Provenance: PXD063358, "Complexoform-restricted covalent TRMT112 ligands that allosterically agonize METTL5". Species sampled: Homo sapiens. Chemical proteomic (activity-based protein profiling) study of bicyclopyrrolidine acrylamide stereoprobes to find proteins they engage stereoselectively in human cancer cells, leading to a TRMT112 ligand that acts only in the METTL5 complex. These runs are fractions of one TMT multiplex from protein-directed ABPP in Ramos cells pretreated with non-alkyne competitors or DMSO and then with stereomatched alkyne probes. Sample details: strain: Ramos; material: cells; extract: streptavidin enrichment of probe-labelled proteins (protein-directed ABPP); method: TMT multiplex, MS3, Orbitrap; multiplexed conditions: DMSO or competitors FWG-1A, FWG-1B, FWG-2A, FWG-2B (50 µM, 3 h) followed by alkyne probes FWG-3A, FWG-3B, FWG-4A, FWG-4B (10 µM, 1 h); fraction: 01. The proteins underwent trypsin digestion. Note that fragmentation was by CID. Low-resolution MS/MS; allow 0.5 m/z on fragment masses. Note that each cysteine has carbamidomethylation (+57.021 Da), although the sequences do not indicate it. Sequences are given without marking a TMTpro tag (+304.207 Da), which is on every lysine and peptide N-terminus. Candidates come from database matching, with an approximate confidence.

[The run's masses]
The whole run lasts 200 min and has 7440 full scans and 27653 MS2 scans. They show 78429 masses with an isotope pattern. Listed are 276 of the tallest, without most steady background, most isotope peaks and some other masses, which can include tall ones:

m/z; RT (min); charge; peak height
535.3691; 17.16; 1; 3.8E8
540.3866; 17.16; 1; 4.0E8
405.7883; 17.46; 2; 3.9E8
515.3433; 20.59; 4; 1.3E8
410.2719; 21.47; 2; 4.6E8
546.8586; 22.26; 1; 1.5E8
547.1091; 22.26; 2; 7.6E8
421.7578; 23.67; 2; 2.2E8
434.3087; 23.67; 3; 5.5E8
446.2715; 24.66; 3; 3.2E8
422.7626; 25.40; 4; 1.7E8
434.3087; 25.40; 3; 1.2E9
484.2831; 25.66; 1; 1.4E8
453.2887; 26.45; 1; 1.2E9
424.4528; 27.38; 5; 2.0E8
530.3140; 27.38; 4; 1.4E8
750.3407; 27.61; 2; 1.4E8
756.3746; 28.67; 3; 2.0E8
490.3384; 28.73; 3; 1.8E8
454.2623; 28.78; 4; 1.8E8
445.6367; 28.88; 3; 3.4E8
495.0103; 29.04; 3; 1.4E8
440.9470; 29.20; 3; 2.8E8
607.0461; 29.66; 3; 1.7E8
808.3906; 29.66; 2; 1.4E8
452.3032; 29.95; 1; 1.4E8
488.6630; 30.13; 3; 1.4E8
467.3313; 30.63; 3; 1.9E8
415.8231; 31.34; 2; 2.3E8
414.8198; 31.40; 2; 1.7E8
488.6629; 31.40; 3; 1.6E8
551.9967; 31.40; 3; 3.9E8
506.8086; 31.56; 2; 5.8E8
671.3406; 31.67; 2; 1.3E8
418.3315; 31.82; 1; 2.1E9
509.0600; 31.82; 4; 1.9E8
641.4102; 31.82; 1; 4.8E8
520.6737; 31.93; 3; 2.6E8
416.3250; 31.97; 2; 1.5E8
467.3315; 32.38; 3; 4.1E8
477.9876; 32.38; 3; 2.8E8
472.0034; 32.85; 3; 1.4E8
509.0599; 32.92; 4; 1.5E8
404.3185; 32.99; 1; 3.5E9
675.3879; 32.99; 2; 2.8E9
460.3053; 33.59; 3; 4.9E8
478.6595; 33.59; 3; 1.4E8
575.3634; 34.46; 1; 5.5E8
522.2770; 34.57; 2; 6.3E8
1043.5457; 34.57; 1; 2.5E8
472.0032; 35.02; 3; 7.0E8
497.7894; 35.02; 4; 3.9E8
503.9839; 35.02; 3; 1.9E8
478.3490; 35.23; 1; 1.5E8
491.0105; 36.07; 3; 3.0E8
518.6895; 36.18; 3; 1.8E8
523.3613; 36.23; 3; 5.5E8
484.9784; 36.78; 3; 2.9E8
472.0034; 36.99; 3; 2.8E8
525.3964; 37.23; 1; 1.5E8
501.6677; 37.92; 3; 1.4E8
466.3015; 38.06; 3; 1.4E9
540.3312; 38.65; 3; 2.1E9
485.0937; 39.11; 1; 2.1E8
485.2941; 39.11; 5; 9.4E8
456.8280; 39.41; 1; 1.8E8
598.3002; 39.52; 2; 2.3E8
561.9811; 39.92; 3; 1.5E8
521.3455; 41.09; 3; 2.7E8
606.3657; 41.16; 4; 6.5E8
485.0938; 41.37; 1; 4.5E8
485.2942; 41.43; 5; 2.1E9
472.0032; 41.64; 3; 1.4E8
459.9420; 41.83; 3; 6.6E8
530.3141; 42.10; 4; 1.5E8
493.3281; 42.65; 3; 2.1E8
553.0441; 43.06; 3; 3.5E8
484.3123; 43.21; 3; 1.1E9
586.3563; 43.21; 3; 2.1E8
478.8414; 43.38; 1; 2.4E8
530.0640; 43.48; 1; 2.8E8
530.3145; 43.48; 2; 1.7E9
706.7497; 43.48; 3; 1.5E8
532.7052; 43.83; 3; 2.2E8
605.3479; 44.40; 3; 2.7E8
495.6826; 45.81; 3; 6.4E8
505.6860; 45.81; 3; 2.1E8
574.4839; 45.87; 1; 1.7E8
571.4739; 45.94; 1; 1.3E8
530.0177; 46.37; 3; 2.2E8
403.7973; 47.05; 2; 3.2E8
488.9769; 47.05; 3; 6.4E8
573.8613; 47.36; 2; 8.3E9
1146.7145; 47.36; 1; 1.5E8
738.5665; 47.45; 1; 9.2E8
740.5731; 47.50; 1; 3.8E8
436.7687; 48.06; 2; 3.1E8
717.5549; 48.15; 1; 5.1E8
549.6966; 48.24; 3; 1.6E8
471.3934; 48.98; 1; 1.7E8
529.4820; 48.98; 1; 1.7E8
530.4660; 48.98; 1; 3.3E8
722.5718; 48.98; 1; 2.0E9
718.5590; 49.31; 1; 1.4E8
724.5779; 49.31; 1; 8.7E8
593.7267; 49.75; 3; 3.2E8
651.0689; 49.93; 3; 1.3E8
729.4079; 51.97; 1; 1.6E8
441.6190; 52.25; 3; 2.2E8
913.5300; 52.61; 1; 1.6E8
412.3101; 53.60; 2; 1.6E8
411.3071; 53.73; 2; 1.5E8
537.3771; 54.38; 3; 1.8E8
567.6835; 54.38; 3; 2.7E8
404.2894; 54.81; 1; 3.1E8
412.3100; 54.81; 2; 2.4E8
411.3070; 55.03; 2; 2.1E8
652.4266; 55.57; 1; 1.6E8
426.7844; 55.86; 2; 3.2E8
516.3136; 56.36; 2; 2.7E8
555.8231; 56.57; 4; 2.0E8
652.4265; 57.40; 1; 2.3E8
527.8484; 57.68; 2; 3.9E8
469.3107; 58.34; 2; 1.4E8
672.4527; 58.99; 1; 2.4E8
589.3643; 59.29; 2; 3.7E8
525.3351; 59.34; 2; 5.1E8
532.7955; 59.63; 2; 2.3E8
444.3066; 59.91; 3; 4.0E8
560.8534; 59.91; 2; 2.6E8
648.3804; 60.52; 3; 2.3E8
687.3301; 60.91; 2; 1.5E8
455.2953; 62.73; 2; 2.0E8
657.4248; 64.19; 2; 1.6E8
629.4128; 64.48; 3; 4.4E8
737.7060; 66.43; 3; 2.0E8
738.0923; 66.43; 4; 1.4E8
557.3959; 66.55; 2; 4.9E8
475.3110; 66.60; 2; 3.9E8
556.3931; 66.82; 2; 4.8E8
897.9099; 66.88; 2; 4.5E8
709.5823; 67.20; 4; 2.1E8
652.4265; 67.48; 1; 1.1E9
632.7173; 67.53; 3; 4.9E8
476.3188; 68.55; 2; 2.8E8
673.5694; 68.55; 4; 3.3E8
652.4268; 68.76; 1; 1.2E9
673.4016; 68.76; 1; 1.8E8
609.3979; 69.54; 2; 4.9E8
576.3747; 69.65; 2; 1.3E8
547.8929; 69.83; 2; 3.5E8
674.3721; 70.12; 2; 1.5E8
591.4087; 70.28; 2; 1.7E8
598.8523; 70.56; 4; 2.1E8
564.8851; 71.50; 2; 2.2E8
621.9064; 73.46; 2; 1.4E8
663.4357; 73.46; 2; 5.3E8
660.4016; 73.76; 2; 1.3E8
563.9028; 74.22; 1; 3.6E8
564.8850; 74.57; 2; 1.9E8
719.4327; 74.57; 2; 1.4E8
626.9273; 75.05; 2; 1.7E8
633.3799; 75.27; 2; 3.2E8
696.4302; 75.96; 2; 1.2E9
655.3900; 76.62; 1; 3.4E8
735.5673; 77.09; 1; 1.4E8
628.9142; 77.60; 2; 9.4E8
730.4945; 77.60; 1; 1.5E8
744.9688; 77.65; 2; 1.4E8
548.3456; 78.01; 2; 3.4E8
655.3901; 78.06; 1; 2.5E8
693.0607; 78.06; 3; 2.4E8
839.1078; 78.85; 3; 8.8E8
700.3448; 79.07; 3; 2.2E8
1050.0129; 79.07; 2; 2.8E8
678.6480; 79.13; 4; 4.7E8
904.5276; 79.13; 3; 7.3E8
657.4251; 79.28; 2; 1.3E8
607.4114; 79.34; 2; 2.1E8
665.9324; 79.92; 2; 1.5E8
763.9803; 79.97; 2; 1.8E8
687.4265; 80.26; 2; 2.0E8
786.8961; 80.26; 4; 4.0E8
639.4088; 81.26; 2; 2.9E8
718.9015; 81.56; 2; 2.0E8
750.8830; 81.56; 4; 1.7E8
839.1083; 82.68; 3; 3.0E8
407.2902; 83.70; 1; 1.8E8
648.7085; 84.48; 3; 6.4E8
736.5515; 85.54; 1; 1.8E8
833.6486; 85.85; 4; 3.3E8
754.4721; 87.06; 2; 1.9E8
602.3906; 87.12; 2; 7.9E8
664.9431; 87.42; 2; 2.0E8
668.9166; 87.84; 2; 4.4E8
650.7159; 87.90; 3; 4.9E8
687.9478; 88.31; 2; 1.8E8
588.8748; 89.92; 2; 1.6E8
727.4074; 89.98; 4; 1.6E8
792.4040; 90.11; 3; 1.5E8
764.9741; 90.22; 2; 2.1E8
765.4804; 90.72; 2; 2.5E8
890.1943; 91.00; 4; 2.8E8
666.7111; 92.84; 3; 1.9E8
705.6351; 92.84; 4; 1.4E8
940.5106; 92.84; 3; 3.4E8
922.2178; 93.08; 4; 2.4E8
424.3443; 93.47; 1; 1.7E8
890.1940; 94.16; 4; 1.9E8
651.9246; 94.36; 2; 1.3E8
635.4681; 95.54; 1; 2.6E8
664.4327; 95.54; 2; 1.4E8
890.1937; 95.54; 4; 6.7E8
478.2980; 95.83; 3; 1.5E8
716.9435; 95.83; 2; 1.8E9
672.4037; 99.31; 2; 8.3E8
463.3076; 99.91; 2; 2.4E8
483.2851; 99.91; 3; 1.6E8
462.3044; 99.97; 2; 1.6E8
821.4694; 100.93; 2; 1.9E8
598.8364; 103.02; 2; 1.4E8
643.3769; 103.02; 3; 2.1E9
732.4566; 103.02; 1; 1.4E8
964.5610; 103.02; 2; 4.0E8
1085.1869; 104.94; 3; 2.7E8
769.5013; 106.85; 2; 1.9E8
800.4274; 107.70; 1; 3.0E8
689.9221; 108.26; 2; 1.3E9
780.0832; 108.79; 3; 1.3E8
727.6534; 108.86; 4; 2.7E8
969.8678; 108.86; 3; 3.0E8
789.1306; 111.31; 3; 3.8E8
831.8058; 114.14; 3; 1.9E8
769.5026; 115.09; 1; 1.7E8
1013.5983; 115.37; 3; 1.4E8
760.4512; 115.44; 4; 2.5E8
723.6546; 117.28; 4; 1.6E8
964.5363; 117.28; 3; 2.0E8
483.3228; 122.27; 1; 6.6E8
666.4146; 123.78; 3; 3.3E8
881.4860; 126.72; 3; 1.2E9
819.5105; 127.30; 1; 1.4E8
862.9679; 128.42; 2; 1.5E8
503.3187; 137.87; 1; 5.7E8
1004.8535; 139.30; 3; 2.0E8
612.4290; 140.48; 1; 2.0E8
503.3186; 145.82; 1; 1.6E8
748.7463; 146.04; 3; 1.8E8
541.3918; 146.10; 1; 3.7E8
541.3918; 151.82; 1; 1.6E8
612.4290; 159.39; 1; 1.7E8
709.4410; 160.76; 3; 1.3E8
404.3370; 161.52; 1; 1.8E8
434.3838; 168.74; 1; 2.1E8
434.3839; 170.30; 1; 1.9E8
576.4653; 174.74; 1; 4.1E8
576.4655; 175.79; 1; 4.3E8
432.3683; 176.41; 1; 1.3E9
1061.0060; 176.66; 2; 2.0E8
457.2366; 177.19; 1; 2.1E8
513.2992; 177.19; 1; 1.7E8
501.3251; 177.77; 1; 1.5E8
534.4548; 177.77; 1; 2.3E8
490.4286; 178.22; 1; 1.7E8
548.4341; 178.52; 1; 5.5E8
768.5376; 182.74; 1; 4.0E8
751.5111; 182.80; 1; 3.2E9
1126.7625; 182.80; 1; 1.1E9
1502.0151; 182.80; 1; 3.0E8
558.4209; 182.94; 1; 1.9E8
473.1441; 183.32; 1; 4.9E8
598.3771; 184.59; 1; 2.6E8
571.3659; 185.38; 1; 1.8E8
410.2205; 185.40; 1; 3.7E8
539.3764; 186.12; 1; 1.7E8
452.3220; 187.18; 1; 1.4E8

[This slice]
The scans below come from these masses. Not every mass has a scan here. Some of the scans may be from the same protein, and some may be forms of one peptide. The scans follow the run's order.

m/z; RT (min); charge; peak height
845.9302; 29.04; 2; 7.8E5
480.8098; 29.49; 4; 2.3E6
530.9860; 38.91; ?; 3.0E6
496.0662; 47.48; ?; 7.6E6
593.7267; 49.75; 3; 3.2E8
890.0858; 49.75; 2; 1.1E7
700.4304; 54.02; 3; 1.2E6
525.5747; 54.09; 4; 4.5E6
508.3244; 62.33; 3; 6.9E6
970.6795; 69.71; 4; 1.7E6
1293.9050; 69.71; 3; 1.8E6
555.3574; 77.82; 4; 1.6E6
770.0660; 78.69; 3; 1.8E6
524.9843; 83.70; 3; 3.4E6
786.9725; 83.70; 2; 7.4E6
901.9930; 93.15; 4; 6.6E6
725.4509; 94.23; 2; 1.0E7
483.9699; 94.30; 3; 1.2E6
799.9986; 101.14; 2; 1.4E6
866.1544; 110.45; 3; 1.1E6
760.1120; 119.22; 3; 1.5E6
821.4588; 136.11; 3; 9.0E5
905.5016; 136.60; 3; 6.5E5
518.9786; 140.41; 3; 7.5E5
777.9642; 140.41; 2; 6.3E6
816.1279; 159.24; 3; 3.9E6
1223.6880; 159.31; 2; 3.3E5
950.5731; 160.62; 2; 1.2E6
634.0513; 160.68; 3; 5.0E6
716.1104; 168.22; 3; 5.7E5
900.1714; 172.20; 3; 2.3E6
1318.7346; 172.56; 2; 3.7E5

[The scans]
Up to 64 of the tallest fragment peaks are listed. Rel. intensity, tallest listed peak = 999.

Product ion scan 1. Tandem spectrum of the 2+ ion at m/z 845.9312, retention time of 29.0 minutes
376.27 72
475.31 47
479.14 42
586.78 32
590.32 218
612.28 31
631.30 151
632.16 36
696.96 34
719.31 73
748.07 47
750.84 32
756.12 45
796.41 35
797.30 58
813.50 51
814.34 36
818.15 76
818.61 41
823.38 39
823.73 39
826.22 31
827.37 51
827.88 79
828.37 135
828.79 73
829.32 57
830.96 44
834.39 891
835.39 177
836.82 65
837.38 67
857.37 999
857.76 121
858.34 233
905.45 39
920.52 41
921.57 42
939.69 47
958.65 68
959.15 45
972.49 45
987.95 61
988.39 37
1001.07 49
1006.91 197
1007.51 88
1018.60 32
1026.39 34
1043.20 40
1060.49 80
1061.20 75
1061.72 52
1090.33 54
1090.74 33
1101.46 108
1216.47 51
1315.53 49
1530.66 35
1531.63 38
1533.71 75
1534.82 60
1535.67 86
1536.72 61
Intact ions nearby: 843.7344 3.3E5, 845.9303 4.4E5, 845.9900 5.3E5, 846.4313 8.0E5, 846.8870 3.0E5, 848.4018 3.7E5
Potential peptides:
- AVDEDPENQTLR (0.99)
Fragment ions: y5 (631.30) | y7 (857.37) | y8 (972.49) | y9 (1101.46) | y10 (1216.47) | y11 (1315.53) | b1 (376.27) | b2 (475.31) | b3 (590.32) | b4 (719.31) | b5 (834.39) | b7 (1060.49) | y5 isotope (632.16) | b5 isotope (835.39)

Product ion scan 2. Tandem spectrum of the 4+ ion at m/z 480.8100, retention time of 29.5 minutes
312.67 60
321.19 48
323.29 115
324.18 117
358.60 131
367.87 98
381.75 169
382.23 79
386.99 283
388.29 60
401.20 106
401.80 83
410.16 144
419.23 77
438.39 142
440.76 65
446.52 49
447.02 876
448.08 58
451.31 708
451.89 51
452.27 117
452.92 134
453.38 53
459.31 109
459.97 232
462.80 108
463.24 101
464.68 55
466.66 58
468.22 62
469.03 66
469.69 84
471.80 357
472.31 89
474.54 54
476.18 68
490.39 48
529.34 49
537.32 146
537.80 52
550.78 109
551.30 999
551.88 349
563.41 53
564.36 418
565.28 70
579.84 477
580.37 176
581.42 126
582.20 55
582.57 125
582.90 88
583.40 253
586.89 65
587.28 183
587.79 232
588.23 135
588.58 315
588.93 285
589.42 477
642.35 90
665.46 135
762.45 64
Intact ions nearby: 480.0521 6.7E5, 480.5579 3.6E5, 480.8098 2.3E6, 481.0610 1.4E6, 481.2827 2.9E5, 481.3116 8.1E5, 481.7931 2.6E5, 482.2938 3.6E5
Potential peptides:
- KIGGHGPTLK (0.90)
Fragment ions: y1 (451.31) | y2 (564.36) | y3 (665.46) | y4 (762.45) | y5^2 (410.16) | b5^2 (551.30) | b6^2 (579.84) | y2 isotope (565.28)

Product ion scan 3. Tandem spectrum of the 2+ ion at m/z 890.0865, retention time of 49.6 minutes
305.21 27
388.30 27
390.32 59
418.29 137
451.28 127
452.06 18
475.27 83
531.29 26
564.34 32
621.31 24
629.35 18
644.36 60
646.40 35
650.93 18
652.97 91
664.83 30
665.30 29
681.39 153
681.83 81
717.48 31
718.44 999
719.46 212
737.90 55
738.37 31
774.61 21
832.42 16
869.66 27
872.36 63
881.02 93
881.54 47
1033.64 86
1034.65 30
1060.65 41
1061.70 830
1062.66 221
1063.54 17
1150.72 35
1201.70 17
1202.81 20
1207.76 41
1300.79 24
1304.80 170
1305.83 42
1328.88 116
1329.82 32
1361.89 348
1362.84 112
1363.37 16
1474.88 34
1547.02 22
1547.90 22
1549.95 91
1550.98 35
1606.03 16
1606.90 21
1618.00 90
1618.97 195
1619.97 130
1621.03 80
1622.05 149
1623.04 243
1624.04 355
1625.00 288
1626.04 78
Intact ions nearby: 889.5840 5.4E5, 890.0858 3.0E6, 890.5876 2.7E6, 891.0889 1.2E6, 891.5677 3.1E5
Potential peptides:
- LGPGKPGLK (0.99)
Fragment ions: y1 (451.28) | y2 (564.34) | y3 (621.31) | y4 (718.44) | y5 (1150.72) | y6 (1207.76) | y7 (1304.80) | y7^2 (652.97) | y8 (1361.89) | y8^2 (681.39) | b1 (418.29) | b2 (475.27) | b4 (629.35) | b5 (1061.70) | b5^2 (531.29) | b8 (1328.88) | a1 (390.32) | a5 (1033.64) | a8 (1300.79) | parent-H2O^2 (881.02) | y4 isotope (719.46) | b5 isotope (1062.66) | y7 isotope (1305.83) | b8 isotope (1329.82) | y8 isotope (1362.84)

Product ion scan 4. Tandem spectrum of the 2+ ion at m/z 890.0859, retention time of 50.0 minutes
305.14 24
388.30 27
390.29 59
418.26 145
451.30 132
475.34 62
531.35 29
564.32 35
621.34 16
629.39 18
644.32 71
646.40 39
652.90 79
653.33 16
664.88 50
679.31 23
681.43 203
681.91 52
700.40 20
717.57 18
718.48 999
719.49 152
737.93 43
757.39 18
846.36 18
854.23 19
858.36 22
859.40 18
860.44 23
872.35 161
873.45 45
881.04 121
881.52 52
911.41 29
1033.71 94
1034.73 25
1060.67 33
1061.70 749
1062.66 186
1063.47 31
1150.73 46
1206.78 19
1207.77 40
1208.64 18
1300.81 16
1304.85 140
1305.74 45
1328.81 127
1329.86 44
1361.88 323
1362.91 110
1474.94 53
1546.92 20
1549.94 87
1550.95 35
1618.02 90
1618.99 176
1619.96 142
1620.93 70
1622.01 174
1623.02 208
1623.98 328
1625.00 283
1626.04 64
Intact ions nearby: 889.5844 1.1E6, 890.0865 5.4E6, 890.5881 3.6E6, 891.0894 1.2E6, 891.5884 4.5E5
Same precursor as scan 3 and at about the same time. Shared peaks include scan 3's y3, y4, y5, y6, y7, y7^2, y8 and y8^2.
Potential peptides:
- LGPGKPGLK (0.99)
Fragment ions: y1 (451.30) | y2 (564.32) | y3 (621.34) | y4 (718.48) | y5 (1150.73) | y6 (1207.77) | y7 (1304.85) | y7^2 (652.90) | y8 (1361.88) | y8^2 (681.43) | b1 (418.26) | b2 (475.34) | b4 (629.39) | b5 (1061.70) | b5^2 (531.35) | b8 (1328.81) | y4-H2O (700.40) | a1 (390.29) | a5 (1033.71) | parent-H2O^2 (881.04) | y4 isotope (719.49) | b5 isotope (1062.66) | y6 isotope (1208.64) | y7 isotope (1305.74) | b8 isotope (1329.86) | y8 isotope (1362.91)

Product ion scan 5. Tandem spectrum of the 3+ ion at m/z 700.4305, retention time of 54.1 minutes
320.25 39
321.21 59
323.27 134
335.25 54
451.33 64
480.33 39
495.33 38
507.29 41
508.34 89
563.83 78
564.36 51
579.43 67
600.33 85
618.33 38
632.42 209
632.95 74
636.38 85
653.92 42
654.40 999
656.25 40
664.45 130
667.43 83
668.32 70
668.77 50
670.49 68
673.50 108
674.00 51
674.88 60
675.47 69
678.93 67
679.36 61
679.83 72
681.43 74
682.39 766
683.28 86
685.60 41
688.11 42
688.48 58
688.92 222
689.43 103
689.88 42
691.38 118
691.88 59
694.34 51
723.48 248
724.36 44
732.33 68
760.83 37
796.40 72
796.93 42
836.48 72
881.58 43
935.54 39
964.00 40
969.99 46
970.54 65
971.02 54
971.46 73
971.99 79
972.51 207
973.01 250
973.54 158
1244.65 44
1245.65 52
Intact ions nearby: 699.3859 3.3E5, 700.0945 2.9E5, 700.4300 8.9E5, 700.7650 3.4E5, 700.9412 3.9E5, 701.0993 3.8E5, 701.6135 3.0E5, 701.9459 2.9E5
Potential peptides:
- KFLEHLSGAGK (0.99)
Fragment ions: y1 (451.33) | y2 (508.34) | y3 (579.43) | y4 (636.38) | y6 (836.48) | y10^2 (682.39) | b4^2 (563.83) | b5^2 (632.42) | b6^2 (688.92) | y4-H2O (618.33) | y5 or b7-H2O^2 (723.48)

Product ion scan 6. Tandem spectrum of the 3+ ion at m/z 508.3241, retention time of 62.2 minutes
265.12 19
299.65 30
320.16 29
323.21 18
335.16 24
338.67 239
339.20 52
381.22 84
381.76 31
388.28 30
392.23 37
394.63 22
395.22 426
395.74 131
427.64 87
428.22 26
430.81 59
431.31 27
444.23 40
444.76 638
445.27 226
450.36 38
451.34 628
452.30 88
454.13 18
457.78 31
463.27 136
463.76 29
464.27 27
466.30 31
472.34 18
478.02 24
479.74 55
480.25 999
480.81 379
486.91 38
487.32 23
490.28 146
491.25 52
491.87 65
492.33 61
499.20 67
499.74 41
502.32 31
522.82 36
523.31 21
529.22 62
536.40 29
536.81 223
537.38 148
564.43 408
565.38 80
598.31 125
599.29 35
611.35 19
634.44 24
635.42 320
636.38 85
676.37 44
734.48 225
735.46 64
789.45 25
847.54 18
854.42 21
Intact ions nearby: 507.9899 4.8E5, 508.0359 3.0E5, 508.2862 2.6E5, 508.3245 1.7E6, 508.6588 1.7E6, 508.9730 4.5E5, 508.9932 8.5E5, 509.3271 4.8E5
Potential peptides:
- SHFIVALK (0.99)
Fragment ions: y1 (451.34) | y2 (564.43) | y3 (635.42) | y4 (734.48) | y5 (847.54) | b1 (392.23) | b2 (529.22) | b3 (676.37) | b3^2 (338.67) | b4 (789.45) | b4^2 (395.22) | b5^2 (444.76) | b6^2 (480.25) | b7^2 (536.81) | y1 isotope (452.30) | y2 isotope (565.38) | y3 isotope (636.38) | y4 isotope (735.46)

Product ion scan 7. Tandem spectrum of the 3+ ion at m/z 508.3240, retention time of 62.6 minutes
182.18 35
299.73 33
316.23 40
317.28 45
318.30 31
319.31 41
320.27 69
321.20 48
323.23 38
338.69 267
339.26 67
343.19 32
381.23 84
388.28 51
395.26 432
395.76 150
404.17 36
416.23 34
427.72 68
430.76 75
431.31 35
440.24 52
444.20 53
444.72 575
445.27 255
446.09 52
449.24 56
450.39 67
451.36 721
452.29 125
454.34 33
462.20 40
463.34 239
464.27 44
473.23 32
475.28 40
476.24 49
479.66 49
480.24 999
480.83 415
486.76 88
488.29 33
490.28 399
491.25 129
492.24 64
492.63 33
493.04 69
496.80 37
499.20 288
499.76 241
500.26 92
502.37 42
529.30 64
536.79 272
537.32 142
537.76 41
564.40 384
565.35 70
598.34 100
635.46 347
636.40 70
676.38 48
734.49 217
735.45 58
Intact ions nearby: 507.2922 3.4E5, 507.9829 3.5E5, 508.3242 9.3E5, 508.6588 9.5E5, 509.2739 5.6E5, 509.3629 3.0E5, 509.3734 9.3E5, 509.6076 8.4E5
Same precursor as scan 6 and at about the same time. The peaks in common include scan 6's b4^2, b5^2, b6^2, b7^2, y1, y2, y3 and y4.
Potential peptides:
- SHFIVALK (0.99)
Fragment ions: y1 (451.36) | y2 (564.40) | y3 (635.46) | y4 (734.49) | b2 (529.30) | b3 (676.38) | b3^2 (338.69) | b4^2 (395.26) | b5^2 (444.72) | b6^2 (480.24) | b7^2 (536.79) | y1 isotope (452.29) | y2 isotope (565.35) | y3 isotope (636.40) | y4 isotope (735.45)

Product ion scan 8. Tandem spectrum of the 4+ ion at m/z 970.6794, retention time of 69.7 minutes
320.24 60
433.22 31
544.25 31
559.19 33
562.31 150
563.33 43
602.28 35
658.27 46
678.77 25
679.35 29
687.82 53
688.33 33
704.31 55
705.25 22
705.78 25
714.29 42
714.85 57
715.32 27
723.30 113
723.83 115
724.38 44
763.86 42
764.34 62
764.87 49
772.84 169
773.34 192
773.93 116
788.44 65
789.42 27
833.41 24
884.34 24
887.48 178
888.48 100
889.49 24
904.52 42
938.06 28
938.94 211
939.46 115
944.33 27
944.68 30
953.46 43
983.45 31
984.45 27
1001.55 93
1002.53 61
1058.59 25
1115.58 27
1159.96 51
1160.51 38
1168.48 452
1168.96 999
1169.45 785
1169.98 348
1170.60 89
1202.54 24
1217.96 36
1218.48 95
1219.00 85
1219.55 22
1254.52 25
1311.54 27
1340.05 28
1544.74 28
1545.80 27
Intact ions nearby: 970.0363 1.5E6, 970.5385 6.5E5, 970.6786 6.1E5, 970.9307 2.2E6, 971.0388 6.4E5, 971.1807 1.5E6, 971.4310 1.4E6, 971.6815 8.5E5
Potential peptides:
- QEPEVNGGSGDAVPSGNEVSENMEEEAENQAESR (0.90)
Fragment ions: y6 (704.31) | y7 (833.41) | y8 (904.52) | y21^2 (1168.96) | y22^2 (1218.48) | b1 (433.22) | b2 (562.31) | b4 (788.44) | b5 (887.48) | b6 (1001.55) | b7 (1058.59) | b8 (1115.58) | b9 (1202.54) | b12^2 (723.83) | b13 (1544.74) | b13^2 (773.34) | b2-H2O (544.25) | b6-H2O (983.45) | b2 isotope (563.33) | y6 isotope (705.25) | b4 isotope (789.42) | b5 isotope (888.48) | b6 isotope (1002.53) | b13 isotope (1545.80)

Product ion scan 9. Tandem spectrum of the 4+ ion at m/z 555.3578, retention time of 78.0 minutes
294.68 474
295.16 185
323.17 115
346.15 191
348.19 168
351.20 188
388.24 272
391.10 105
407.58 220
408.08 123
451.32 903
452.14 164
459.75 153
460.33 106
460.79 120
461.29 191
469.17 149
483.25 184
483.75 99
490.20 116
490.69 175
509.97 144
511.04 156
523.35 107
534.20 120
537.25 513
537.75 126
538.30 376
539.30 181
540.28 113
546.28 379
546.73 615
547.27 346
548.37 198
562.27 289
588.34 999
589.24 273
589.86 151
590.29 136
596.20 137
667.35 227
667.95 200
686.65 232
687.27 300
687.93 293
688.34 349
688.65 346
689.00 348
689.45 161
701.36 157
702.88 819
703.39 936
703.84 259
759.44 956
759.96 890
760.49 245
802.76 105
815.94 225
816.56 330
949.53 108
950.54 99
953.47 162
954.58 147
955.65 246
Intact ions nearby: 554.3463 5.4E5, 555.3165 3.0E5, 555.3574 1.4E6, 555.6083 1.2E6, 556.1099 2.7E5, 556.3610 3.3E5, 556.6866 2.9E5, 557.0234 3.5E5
Potential peptides:
- KIDSAPLALLHK (0.99)
Fragment ions: y1 (451.32) | y2 (588.34) | y2^2 (294.68) | y3 (701.36) | b7^2 (667.35) | b8^2 (703.39) | b9^2 (759.44) | b10^2 (815.94) | y1 isotope (452.14) | y2 isotope (589.24)

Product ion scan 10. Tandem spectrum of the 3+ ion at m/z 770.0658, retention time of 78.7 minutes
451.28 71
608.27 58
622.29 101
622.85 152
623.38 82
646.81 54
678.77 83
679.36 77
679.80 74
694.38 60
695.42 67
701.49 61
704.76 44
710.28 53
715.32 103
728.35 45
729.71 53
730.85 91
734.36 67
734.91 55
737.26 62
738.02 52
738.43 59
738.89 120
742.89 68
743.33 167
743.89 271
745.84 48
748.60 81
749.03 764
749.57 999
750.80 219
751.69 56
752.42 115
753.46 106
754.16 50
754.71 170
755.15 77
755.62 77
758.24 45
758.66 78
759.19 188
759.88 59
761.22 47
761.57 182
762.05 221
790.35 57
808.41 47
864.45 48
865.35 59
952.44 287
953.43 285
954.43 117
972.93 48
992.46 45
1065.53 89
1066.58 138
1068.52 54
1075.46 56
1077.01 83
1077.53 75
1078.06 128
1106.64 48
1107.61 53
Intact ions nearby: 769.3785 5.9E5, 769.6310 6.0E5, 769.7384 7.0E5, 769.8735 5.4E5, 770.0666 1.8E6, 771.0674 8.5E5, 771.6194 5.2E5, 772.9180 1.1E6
Potential peptides:
- M[Oxidation]IEAVQNHIGSLNWGYR (0.90)
Fragment ions: y5 (695.42) | y6 (808.41) | y8 (952.44) | y9 (1065.53) | b3 (694.38) | b6 (992.46) | b7 (1106.64) | b8^2 (622.29) | b9^2 (678.77)

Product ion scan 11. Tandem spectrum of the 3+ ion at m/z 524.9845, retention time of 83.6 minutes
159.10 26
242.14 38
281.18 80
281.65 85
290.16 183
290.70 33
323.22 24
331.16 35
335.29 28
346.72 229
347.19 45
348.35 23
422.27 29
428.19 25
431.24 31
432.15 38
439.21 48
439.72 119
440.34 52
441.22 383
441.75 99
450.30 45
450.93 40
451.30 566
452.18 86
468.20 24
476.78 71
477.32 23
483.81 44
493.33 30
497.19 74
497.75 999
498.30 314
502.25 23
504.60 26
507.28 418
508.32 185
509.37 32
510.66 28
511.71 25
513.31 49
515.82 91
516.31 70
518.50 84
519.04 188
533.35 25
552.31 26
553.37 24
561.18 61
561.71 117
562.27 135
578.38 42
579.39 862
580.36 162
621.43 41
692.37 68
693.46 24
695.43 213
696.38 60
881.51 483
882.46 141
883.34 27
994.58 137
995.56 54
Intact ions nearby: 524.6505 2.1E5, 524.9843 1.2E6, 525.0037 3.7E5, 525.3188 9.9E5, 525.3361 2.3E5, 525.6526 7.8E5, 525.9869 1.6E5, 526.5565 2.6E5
Potential peptides:
- NLYWIQK (0.98)
Fragment ions: y1 (451.30) | y2 (579.39) | y2^2 (290.16) | y3^2 (346.72) | y4^2 (439.72) | b3 (695.43) | b4 (881.51) | b4^2 (441.22) | b5 (994.58) | b5^2 (497.75) | b6^2 (561.71) | parent-H2O^3 (519.04) | immonium W (159.10) | y1 isotope (452.18) | y2 isotope (580.36) | b3 isotope (696.38) | b4 isotope (882.46) | b5 isotope (995.56)

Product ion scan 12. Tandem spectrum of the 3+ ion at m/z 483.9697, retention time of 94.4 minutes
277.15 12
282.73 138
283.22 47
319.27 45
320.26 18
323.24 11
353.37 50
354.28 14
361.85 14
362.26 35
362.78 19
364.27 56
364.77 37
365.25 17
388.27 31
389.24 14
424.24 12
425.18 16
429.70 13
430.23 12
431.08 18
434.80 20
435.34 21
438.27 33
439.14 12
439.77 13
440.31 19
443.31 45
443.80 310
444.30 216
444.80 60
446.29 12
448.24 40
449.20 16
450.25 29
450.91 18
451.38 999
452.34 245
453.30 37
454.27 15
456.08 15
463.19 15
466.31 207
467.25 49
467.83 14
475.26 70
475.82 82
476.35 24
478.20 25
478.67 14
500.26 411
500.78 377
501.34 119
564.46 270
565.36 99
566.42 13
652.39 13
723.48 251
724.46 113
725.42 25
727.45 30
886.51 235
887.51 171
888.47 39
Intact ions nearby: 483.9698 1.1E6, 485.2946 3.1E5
Potential peptides:
- IFSAYIK (0.99)
Fragment ions: y1 (451.38) | y2 (564.46) | y2^2 (282.73) | y3 (727.45) | y3^2 (364.27) | y5^2 (443.31) | b4 (723.48) | b4^2 (362.26) | b5 (886.51) | b6^2 (500.26) | b4-H2O^2 (353.37) | y1 isotope (452.34) | b4 isotope (724.46) | b5 isotope (887.51)

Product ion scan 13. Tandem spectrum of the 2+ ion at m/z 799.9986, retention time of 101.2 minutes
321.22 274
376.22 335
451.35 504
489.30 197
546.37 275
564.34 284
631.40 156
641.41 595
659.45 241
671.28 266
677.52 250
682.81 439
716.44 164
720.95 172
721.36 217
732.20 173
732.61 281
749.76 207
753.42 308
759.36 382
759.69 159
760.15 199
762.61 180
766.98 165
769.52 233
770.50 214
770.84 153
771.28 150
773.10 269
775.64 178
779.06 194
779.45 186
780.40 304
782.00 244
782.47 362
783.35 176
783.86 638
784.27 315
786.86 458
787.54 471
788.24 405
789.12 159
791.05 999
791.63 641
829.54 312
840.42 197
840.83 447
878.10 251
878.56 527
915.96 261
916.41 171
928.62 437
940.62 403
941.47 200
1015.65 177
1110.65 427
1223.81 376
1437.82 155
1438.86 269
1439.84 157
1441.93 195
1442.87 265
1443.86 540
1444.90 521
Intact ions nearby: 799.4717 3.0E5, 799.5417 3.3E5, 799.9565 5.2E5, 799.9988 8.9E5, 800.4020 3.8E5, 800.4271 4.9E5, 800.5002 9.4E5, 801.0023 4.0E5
Potential peptides:
- ALGLGLVSPAQLR (0.99)
Fragment ions: y6 (671.28) | y7 (770.50) | y9 (940.62) | y11 (1110.65) | y12 (1223.81) | b1 (376.22) | b2 (489.30) | b3 (546.37) | b4 (659.45) | b5 (716.44) | b6 (829.54) | b7 (928.62) | b8 (1015.65) | b4-H2O (641.41) | a4 (631.40) | parent-H2O^2 (791.05) | y9 isotope (941.47)

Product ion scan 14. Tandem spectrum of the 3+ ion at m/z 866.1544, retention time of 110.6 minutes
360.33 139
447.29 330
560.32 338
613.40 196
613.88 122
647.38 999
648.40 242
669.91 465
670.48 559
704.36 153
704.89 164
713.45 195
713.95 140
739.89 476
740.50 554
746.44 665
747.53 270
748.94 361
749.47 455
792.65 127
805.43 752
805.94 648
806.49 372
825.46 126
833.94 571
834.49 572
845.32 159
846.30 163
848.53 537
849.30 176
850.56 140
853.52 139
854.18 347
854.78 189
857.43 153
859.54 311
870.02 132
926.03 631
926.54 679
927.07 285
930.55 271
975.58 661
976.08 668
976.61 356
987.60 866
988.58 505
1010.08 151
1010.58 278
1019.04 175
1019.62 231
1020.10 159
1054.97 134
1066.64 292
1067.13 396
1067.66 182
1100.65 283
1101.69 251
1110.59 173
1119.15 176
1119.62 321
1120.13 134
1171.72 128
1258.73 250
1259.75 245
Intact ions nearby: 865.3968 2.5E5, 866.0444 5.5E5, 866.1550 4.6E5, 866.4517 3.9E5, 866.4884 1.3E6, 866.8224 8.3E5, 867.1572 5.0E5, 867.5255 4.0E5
Potential peptides:
- LHGSVGGAQNLSALGALVSLSNAR (0.99)
Fragment ions: y3 (360.33) | y4 (447.29) | y5 (560.32) | y6 (647.38) | y7 (746.44) | y8 (859.54) | y9 (930.55) | y10 (987.60) | y11 (1100.65) | y12 (1171.72) | y13 (1258.73) | b10^2 (613.40) | b11^2 (669.91) | b12^2 (713.45) | b13^2 (748.94) | b14^2 (805.43) | b15^2 (833.94) | b17^2 (926.03) | b18^2 (975.58) | b19^2 (1019.04) | b21^2 (1119.62) | b12-H2O^2 (704.36) | b19-H2O^2 (1010.08) | b20-H2O^2 (1066.64) | y6 isotope (648.40) | y7 isotope (747.53) | y10 isotope (988.58) | y13 isotope (1259.75)

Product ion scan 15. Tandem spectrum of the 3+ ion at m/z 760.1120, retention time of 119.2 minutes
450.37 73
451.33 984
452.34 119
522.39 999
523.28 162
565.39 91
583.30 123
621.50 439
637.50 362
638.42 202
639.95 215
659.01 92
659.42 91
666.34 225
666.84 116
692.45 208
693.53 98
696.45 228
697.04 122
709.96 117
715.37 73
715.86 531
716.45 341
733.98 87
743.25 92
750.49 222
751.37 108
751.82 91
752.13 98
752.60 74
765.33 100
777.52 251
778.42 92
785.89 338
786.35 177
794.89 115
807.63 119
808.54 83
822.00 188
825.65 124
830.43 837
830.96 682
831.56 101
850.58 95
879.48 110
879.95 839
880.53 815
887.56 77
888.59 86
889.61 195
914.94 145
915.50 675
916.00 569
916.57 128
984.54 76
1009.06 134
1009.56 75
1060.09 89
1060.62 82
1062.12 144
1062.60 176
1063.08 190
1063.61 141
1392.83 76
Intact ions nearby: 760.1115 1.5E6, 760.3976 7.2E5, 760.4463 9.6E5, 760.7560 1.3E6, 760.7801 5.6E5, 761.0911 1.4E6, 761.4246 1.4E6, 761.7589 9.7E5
Potential peptides:
- ELFLTAGGAGGLHLWK (0.90)
Fragment ions: y1 (451.33) | y2 (637.50) | y3 (750.49) | y4 (887.56) | b4 (807.63) | b9^2 (583.30) | b11^2 (639.95) | b12^2 (696.45) | b13^2 (765.33) | a3 (666.34) | y1 isotope (452.34) | y3 isotope (751.37)

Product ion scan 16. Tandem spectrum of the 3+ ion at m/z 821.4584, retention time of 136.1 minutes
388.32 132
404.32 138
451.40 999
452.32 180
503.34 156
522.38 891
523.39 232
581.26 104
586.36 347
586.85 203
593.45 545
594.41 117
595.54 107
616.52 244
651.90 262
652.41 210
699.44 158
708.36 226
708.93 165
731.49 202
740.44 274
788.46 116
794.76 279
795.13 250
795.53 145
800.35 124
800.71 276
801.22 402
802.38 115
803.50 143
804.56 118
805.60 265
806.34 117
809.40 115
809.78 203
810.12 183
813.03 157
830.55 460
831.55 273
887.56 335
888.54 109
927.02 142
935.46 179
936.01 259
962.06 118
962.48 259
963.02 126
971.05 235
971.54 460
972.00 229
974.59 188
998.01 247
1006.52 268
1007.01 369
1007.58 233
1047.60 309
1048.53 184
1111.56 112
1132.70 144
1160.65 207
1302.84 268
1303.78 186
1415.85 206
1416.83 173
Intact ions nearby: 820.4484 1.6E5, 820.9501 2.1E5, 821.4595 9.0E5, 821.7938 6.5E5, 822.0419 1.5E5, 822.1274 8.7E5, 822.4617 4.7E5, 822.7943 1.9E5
Potential peptides:
- VVLDVGSGTGILCM[Oxidation]FAAK (0.99)
Fragment ions: y1 (451.40) | y2 (522.38) | y3 (593.45) | y4 (740.44) | y6 (1047.60) | y7 (1160.65) | b1 (404.32) | b2 (503.34) | b3 (616.52) | b4 (731.49) | b5 (830.55) | b7 (974.59) | b9 (1132.70) | b11 (1302.84) | b11^2 (651.90) | b12 (1415.85) | b15^2 (935.46) | b16^2 (971.05) | b17^2 (1007.01) | b10-H2O^2 (586.36) | b12-H2O^2 (699.44) | b16-H2O^2 (962.06) | y12^2 or b13^2 (788.46) | y5 or b6 (887.56) | y1 isotope (452.32) | y2 isotope (523.39) | y3 isotope (594.41) | b5 isotope (831.55) | y6 isotope (1048.53) | b11 isotope (1303.78) | b12 isotope (1416.83)

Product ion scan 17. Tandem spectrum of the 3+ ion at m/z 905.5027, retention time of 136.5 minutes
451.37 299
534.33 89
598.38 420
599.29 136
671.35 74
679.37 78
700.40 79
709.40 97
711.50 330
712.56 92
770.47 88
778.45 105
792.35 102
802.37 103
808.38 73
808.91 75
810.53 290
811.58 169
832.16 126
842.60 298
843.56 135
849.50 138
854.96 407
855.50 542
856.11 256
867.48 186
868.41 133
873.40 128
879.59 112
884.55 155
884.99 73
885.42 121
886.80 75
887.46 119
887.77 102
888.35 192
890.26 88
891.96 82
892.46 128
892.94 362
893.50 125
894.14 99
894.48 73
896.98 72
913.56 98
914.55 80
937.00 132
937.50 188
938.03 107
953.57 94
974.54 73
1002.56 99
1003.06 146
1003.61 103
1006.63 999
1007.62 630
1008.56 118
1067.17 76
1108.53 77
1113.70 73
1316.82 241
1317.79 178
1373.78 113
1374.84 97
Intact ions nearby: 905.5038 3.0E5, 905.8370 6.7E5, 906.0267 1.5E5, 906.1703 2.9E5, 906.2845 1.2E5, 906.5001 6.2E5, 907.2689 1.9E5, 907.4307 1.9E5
Potential peptides:
- AGYITPVPGGVGPMTVAMLM[Oxidation]K (0.99)
Fragment ions: y1 (451.37) | y2 (598.38) | y3 (711.50) | y4 (842.60) | y5 (913.56) | y7 (1113.70) | y9^2 (671.35) | y14^2 (854.96) | y17^2 (1003.61) | b4 (709.40) | b5 (810.53) | b7 (1006.63) | b11 (1316.82) | b12 (1373.78) | b17^2 (937.00) | b18^2 (1002.56) | a6 (879.59) | y2 isotope (599.29) | y3 isotope (712.56) | b5 isotope (811.58) | y4 isotope (843.56) | b7 isotope (1007.62) | b11 isotope (1317.79) | b12 isotope (1374.84)

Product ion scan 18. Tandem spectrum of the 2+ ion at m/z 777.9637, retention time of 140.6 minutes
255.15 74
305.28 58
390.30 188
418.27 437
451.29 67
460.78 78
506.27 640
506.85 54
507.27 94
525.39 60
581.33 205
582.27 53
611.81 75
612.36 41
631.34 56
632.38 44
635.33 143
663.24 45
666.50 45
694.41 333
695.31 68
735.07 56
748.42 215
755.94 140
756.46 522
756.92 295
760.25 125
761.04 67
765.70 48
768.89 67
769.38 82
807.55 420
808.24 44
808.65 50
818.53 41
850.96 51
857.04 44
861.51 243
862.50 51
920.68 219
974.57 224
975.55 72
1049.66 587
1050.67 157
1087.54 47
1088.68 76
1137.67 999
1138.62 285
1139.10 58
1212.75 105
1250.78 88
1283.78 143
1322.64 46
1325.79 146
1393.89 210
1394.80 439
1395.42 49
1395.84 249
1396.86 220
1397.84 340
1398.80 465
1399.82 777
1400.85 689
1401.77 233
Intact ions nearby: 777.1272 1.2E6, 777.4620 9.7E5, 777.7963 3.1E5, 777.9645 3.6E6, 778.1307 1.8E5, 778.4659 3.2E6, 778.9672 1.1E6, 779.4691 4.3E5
Potential peptides:
- IYLILEYAPR (0.99)
Fragment ions: y4 (506.27) | y5 (635.33) | y6 (748.42) | y7 (861.51) | y8 (974.57) | y9 (1137.67) | b1 (418.27) | b2 (581.33) | b3 (694.41) | b4 (807.55) | b5 (920.68) | b6 (1049.66) | b7 (1212.75) | b8 (1283.78) | y2-NH3 (255.15) | a1 (390.30) | a3 (666.50) | parent-H2O^2 (768.89) | b2 isotope (582.27) | b3 isotope (695.31) | y7 isotope (862.50) | y8 isotope (975.55) | b6 isotope (1050.67) | y9 isotope (1138.62)

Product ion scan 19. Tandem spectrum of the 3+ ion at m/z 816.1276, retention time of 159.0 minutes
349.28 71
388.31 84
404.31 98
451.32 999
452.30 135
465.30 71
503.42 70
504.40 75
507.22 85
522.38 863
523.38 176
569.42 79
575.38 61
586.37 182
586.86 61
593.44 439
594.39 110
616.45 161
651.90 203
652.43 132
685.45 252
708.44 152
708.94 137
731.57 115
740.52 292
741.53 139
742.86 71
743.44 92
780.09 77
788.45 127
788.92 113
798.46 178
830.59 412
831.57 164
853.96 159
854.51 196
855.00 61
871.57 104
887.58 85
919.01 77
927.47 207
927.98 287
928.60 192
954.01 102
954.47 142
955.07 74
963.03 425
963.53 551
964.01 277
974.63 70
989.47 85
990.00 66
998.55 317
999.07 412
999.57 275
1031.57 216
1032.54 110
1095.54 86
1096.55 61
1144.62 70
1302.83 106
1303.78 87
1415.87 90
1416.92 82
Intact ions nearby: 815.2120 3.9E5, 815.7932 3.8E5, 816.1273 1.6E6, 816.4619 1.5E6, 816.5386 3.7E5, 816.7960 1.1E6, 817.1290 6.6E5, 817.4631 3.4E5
Against scan 16, the neutral mass is about 15.99 Da lighter. Shared peaks include that scan's b5, b7, b11, b11^2, y1, y2, y3 and y4. Moved by the same mass, divided by the ion's charge: that scan's b16^2 to 963.03, b17^2 to 998.55, y6 to 1031.57, y7 to 1144.62.
Potential peptides:
- VVLDVGSGTGILCMFAAK (0.99)
Fragment ions: y1 (451.32) | y2 (522.38) | y3 (593.44) | y4 (740.52) | y5 (871.57) | y6 (1031.57) | y7 (1144.62) | b1 (404.31) | b2 (503.42) | b3 (616.45) | b4 (731.57) | b5 (830.59) | b6 (887.58) | b7 (974.63) | b11 (1302.83) | b11^2 (651.90) | b13^2 (788.45) | b14^2 (853.96) | b15^2 (927.98) | b16^2 (963.03) | b17^2 (998.55) | y2-H2O (504.40) | y3-H2O (575.38) | b10-H2O^2 (586.37) | b16-H2O^2 (954.01) | y10^2 or b12^2 (708.44) | b12 or y10 (1415.87) | y1 isotope (452.30) | y2 isotope (523.38) | y3 isotope (594.39) | y4 isotope (741.53) | b5 isotope (831.57) | y6 isotope (1032.54) | b11 isotope (1303.78)

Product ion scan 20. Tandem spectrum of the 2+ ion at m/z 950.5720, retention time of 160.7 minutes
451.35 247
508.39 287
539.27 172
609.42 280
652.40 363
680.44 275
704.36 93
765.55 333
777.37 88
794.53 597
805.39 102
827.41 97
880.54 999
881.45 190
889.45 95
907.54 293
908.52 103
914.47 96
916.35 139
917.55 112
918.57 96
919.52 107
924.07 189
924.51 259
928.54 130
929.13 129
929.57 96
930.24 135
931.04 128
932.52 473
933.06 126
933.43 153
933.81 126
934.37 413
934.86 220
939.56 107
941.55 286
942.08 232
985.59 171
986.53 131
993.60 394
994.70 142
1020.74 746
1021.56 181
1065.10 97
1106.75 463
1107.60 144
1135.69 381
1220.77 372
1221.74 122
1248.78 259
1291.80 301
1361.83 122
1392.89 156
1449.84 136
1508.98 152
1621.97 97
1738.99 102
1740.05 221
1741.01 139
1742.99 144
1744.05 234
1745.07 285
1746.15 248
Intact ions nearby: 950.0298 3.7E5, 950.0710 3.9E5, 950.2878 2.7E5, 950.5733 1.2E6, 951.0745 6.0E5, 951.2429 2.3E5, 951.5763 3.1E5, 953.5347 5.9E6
Potential peptides:
- SFLLDLLNATGK (0.99)
Fragment ions: y1 (451.35) | y2 (508.39) | y3 (609.42) | y4 (680.44) | y5 (794.53) | y6 (907.54) | y7 (1020.74) | y8 (1135.69) | y9 (1248.78) | y10 (1361.83) | y11 (1508.98) | b2 (539.27) | b3 (652.40) | b4 (765.55) | b5 (880.54) | b6 (993.60) | b7 (1106.75) | b8 (1220.77) | b9 (1291.80) | b10 (1392.89) | b11 (1449.84) | parent-H2O^2 (941.55) | b5 isotope (881.45) | y6 isotope (908.52) | b6 isotope (994.70) | y7 isotope (1021.56) | b7 isotope (1107.60) | b8 isotope (1221.74)

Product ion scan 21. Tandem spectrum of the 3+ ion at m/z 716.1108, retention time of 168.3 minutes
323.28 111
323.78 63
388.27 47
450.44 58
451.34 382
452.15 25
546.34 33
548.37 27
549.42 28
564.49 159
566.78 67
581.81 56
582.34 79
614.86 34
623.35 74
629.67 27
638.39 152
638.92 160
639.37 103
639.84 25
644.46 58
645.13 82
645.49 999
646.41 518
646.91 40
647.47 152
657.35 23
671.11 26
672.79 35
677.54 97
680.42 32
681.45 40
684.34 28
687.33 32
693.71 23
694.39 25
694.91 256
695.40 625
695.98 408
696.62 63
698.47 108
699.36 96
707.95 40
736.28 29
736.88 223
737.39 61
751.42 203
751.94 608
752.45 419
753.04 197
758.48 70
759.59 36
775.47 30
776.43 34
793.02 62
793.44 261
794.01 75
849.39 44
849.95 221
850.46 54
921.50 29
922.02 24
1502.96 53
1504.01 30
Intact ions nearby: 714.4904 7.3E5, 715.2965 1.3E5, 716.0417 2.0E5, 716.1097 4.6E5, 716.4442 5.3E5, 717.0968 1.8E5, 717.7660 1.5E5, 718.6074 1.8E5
Potential peptides:
- DLLGASGLMLLLPPK (0.70)
- M[Oxidation]LSTPGRSKIK (0.05)
Fragment ions, assuming the first: y1 (451.34) | y2 (548.37) | y3 (645.49) | y3^2 (323.28) | y4 (758.48) | y8^2 (614.86) | b9^2 (581.81) | b10^2 (638.39) | b11^2 (695.40) | b12^2 (751.94) | y1 isotope (452.15) | y4 isotope (759.59)

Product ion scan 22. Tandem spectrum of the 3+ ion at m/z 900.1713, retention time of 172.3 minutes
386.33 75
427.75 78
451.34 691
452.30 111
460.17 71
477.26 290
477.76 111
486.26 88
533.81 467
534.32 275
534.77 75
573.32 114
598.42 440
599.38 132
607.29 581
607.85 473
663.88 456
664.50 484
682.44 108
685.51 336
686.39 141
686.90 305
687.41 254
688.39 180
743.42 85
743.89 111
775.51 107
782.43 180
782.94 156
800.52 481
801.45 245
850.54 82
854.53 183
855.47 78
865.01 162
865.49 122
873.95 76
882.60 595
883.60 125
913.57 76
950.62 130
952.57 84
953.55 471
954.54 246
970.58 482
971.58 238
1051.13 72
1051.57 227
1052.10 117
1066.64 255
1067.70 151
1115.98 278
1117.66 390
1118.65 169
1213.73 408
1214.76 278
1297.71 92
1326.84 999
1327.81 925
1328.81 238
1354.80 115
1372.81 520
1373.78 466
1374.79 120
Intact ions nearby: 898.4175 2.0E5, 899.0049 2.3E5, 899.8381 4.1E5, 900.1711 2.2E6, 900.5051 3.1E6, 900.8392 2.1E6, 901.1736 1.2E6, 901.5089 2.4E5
Potential peptides:
- SYELGVLFLPSAFGLDSFK (0.99)
Fragment ions: y1 (451.34) | y2 (598.42) | y3 (685.51) | y4 (800.52) | y5 (913.57) | y6 (970.58) | y7 (1117.66) | y10 (1372.81) | y10^2 (686.90) | y11^2 (743.89) | y13^2 (873.95) | b5 (854.53) | b5^2 (427.75) | b6 (953.55) | b7 (1066.64) | b8 (1213.73) | b9 (1326.84) | b9^2 (663.88) | b17^2 (1051.13) | y6-H2O (952.57) | y10-H2O (1354.80) | y4-H2O or b12-H2O^2 (782.43) | y1 isotope (452.30) | y2 isotope (599.38) | y3 isotope (686.39) | y4 isotope (801.45) | b5 isotope (855.47) | b6 isotope (954.54) | y6 isotope (971.58) | b7 isotope (1067.70) | y7 isotope (1118.65) | b8 isotope (1214.76) | b9 isotope (1327.81) | y10 isotope (1373.78)

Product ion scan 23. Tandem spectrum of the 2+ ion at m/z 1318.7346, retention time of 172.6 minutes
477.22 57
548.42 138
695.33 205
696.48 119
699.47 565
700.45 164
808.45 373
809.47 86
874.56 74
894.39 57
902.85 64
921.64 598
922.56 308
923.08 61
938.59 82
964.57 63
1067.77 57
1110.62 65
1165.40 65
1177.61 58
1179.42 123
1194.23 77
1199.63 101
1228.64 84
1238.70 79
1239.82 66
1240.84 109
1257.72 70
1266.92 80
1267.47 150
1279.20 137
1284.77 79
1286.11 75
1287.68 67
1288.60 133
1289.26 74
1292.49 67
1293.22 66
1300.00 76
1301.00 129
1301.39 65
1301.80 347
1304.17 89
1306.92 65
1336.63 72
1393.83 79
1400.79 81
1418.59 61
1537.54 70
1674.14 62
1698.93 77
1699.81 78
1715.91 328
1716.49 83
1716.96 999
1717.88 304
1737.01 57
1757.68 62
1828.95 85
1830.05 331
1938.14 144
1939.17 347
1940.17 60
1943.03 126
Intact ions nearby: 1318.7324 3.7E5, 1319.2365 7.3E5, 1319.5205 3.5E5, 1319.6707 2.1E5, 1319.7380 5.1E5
Potential peptides:
- TAAFLLPILSQIYSDGPGEALR (0.90)
Fragment ions: y7 (699.47) | y11 (1177.61) | y16 (1715.91) | y17 (1828.95) | b2 (477.22) | b3 (548.42) | b4 (695.33) | b5 (808.45) | b6 (921.64) | b15 (1938.14) | y12-H2O (1287.68) | y12-NH3 (1288.60) | y16-NH3 (1698.93) | b4 isotope (696.48) | y7 isotope (700.45) | b5 isotope (809.47) | b6 isotope (922.56) | y16-NH3 isotope (1699.81)

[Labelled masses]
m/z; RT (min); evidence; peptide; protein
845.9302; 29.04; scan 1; AVDEDPENQTLR; KIFAP3
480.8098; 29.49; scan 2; KIGGHGPTLK; TXNRD1
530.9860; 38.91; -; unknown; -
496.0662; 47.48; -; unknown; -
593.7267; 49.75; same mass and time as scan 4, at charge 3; LGPGKPGLK; SMN1
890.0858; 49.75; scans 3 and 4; LGPGKPGLK; SMN1
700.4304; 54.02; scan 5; KFLEHLSGAGK; PFKP
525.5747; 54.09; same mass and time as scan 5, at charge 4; KFLEHLSGAGK; PFKP
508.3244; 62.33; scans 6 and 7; SHFIVALK; AURKB (or a close relative)
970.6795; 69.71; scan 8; QEPEVNGGSGDAVPSGNEVSENMEEEAENQAESR; NASP
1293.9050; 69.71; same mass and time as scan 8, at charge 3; QEPEVNGGSGDAVPSGNEVSENMEEEAENQAESR; NASP
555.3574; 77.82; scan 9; KIDSAPLALLHK; CHEK1
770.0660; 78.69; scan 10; M[Oxidation]IEAVQNHIGSLNWGYR; TXNRD1
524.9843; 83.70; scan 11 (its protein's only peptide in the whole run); NLYWIQK; PTER (rests on one peptide)
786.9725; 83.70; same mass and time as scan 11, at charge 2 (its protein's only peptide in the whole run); NLYWIQK; PTER (rests on one peptide)
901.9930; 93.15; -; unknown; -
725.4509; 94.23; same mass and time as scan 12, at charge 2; IFSAYIK; ARPC1B
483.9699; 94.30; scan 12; IFSAYIK; ARPC1B
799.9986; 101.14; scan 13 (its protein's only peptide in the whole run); ALGLGLVSPAQLR; ATPAF1 (rests on one peptide)
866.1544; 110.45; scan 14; LHGSVGGAQNLSALGALVSLSNAR; PELP1
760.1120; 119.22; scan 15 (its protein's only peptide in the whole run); ELFLTAGGAGGLHLWK; DNAAF10 (rests on one peptide)
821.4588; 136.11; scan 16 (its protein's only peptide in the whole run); VVLDVGSGTGILCM[Oxidation]FAAK; PRMT1 (rests on one peptide)
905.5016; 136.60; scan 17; AGYITPVPGGVGPMTVAMLM[Oxidation]K; MTHFD2
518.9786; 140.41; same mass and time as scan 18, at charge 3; IYLILEYAPR; AURKB
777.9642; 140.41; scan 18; IYLILEYAPR; AURKB
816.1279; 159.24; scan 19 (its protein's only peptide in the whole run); VVLDVGSGTGILCMFAAK; PRMT1 (rests on one peptide)
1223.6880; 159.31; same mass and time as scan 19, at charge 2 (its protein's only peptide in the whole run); VVLDVGSGTGILCMFAAK; PRMT1 (rests on one peptide)
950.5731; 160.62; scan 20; SFLLDLLNATGK; DDX3X
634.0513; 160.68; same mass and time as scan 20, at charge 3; SFLLDLLNATGK; DDX3X
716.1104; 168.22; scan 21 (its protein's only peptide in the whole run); DLLGASGLMLLLPPK (uncertain); MCM3AP, if the peptide is right (rests on one peptide)
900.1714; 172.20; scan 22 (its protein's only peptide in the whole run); SYELGVLFLPSAFGLDSFK; TDP1 (rests on one peptide)
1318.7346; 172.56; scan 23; TAAFLLPILSQIYSDGPGEALR; DDX3X

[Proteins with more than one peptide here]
- Scans 2 and 10: 2 peptides of Thioredoxin reductase 1, cytoplasmic (TXNRD1, Q16881). These scans cover residues 129-138 and 251-267 of its 649 residues.
- Scans 6, 7 and 18: 2 peptides of Aurora kinase B (AURKB, Q96GD4). These scans cover residues 99-106 and 150-159 of its 344 residues. 1 of the peptides could also come from a close relative.
- Scans 20 and 23: 2 peptides of ATP-dependent RNA helicase DDX3X (DDX3X, O00571). These scans cover residues 231-252 and 429-440 of its 662 residues.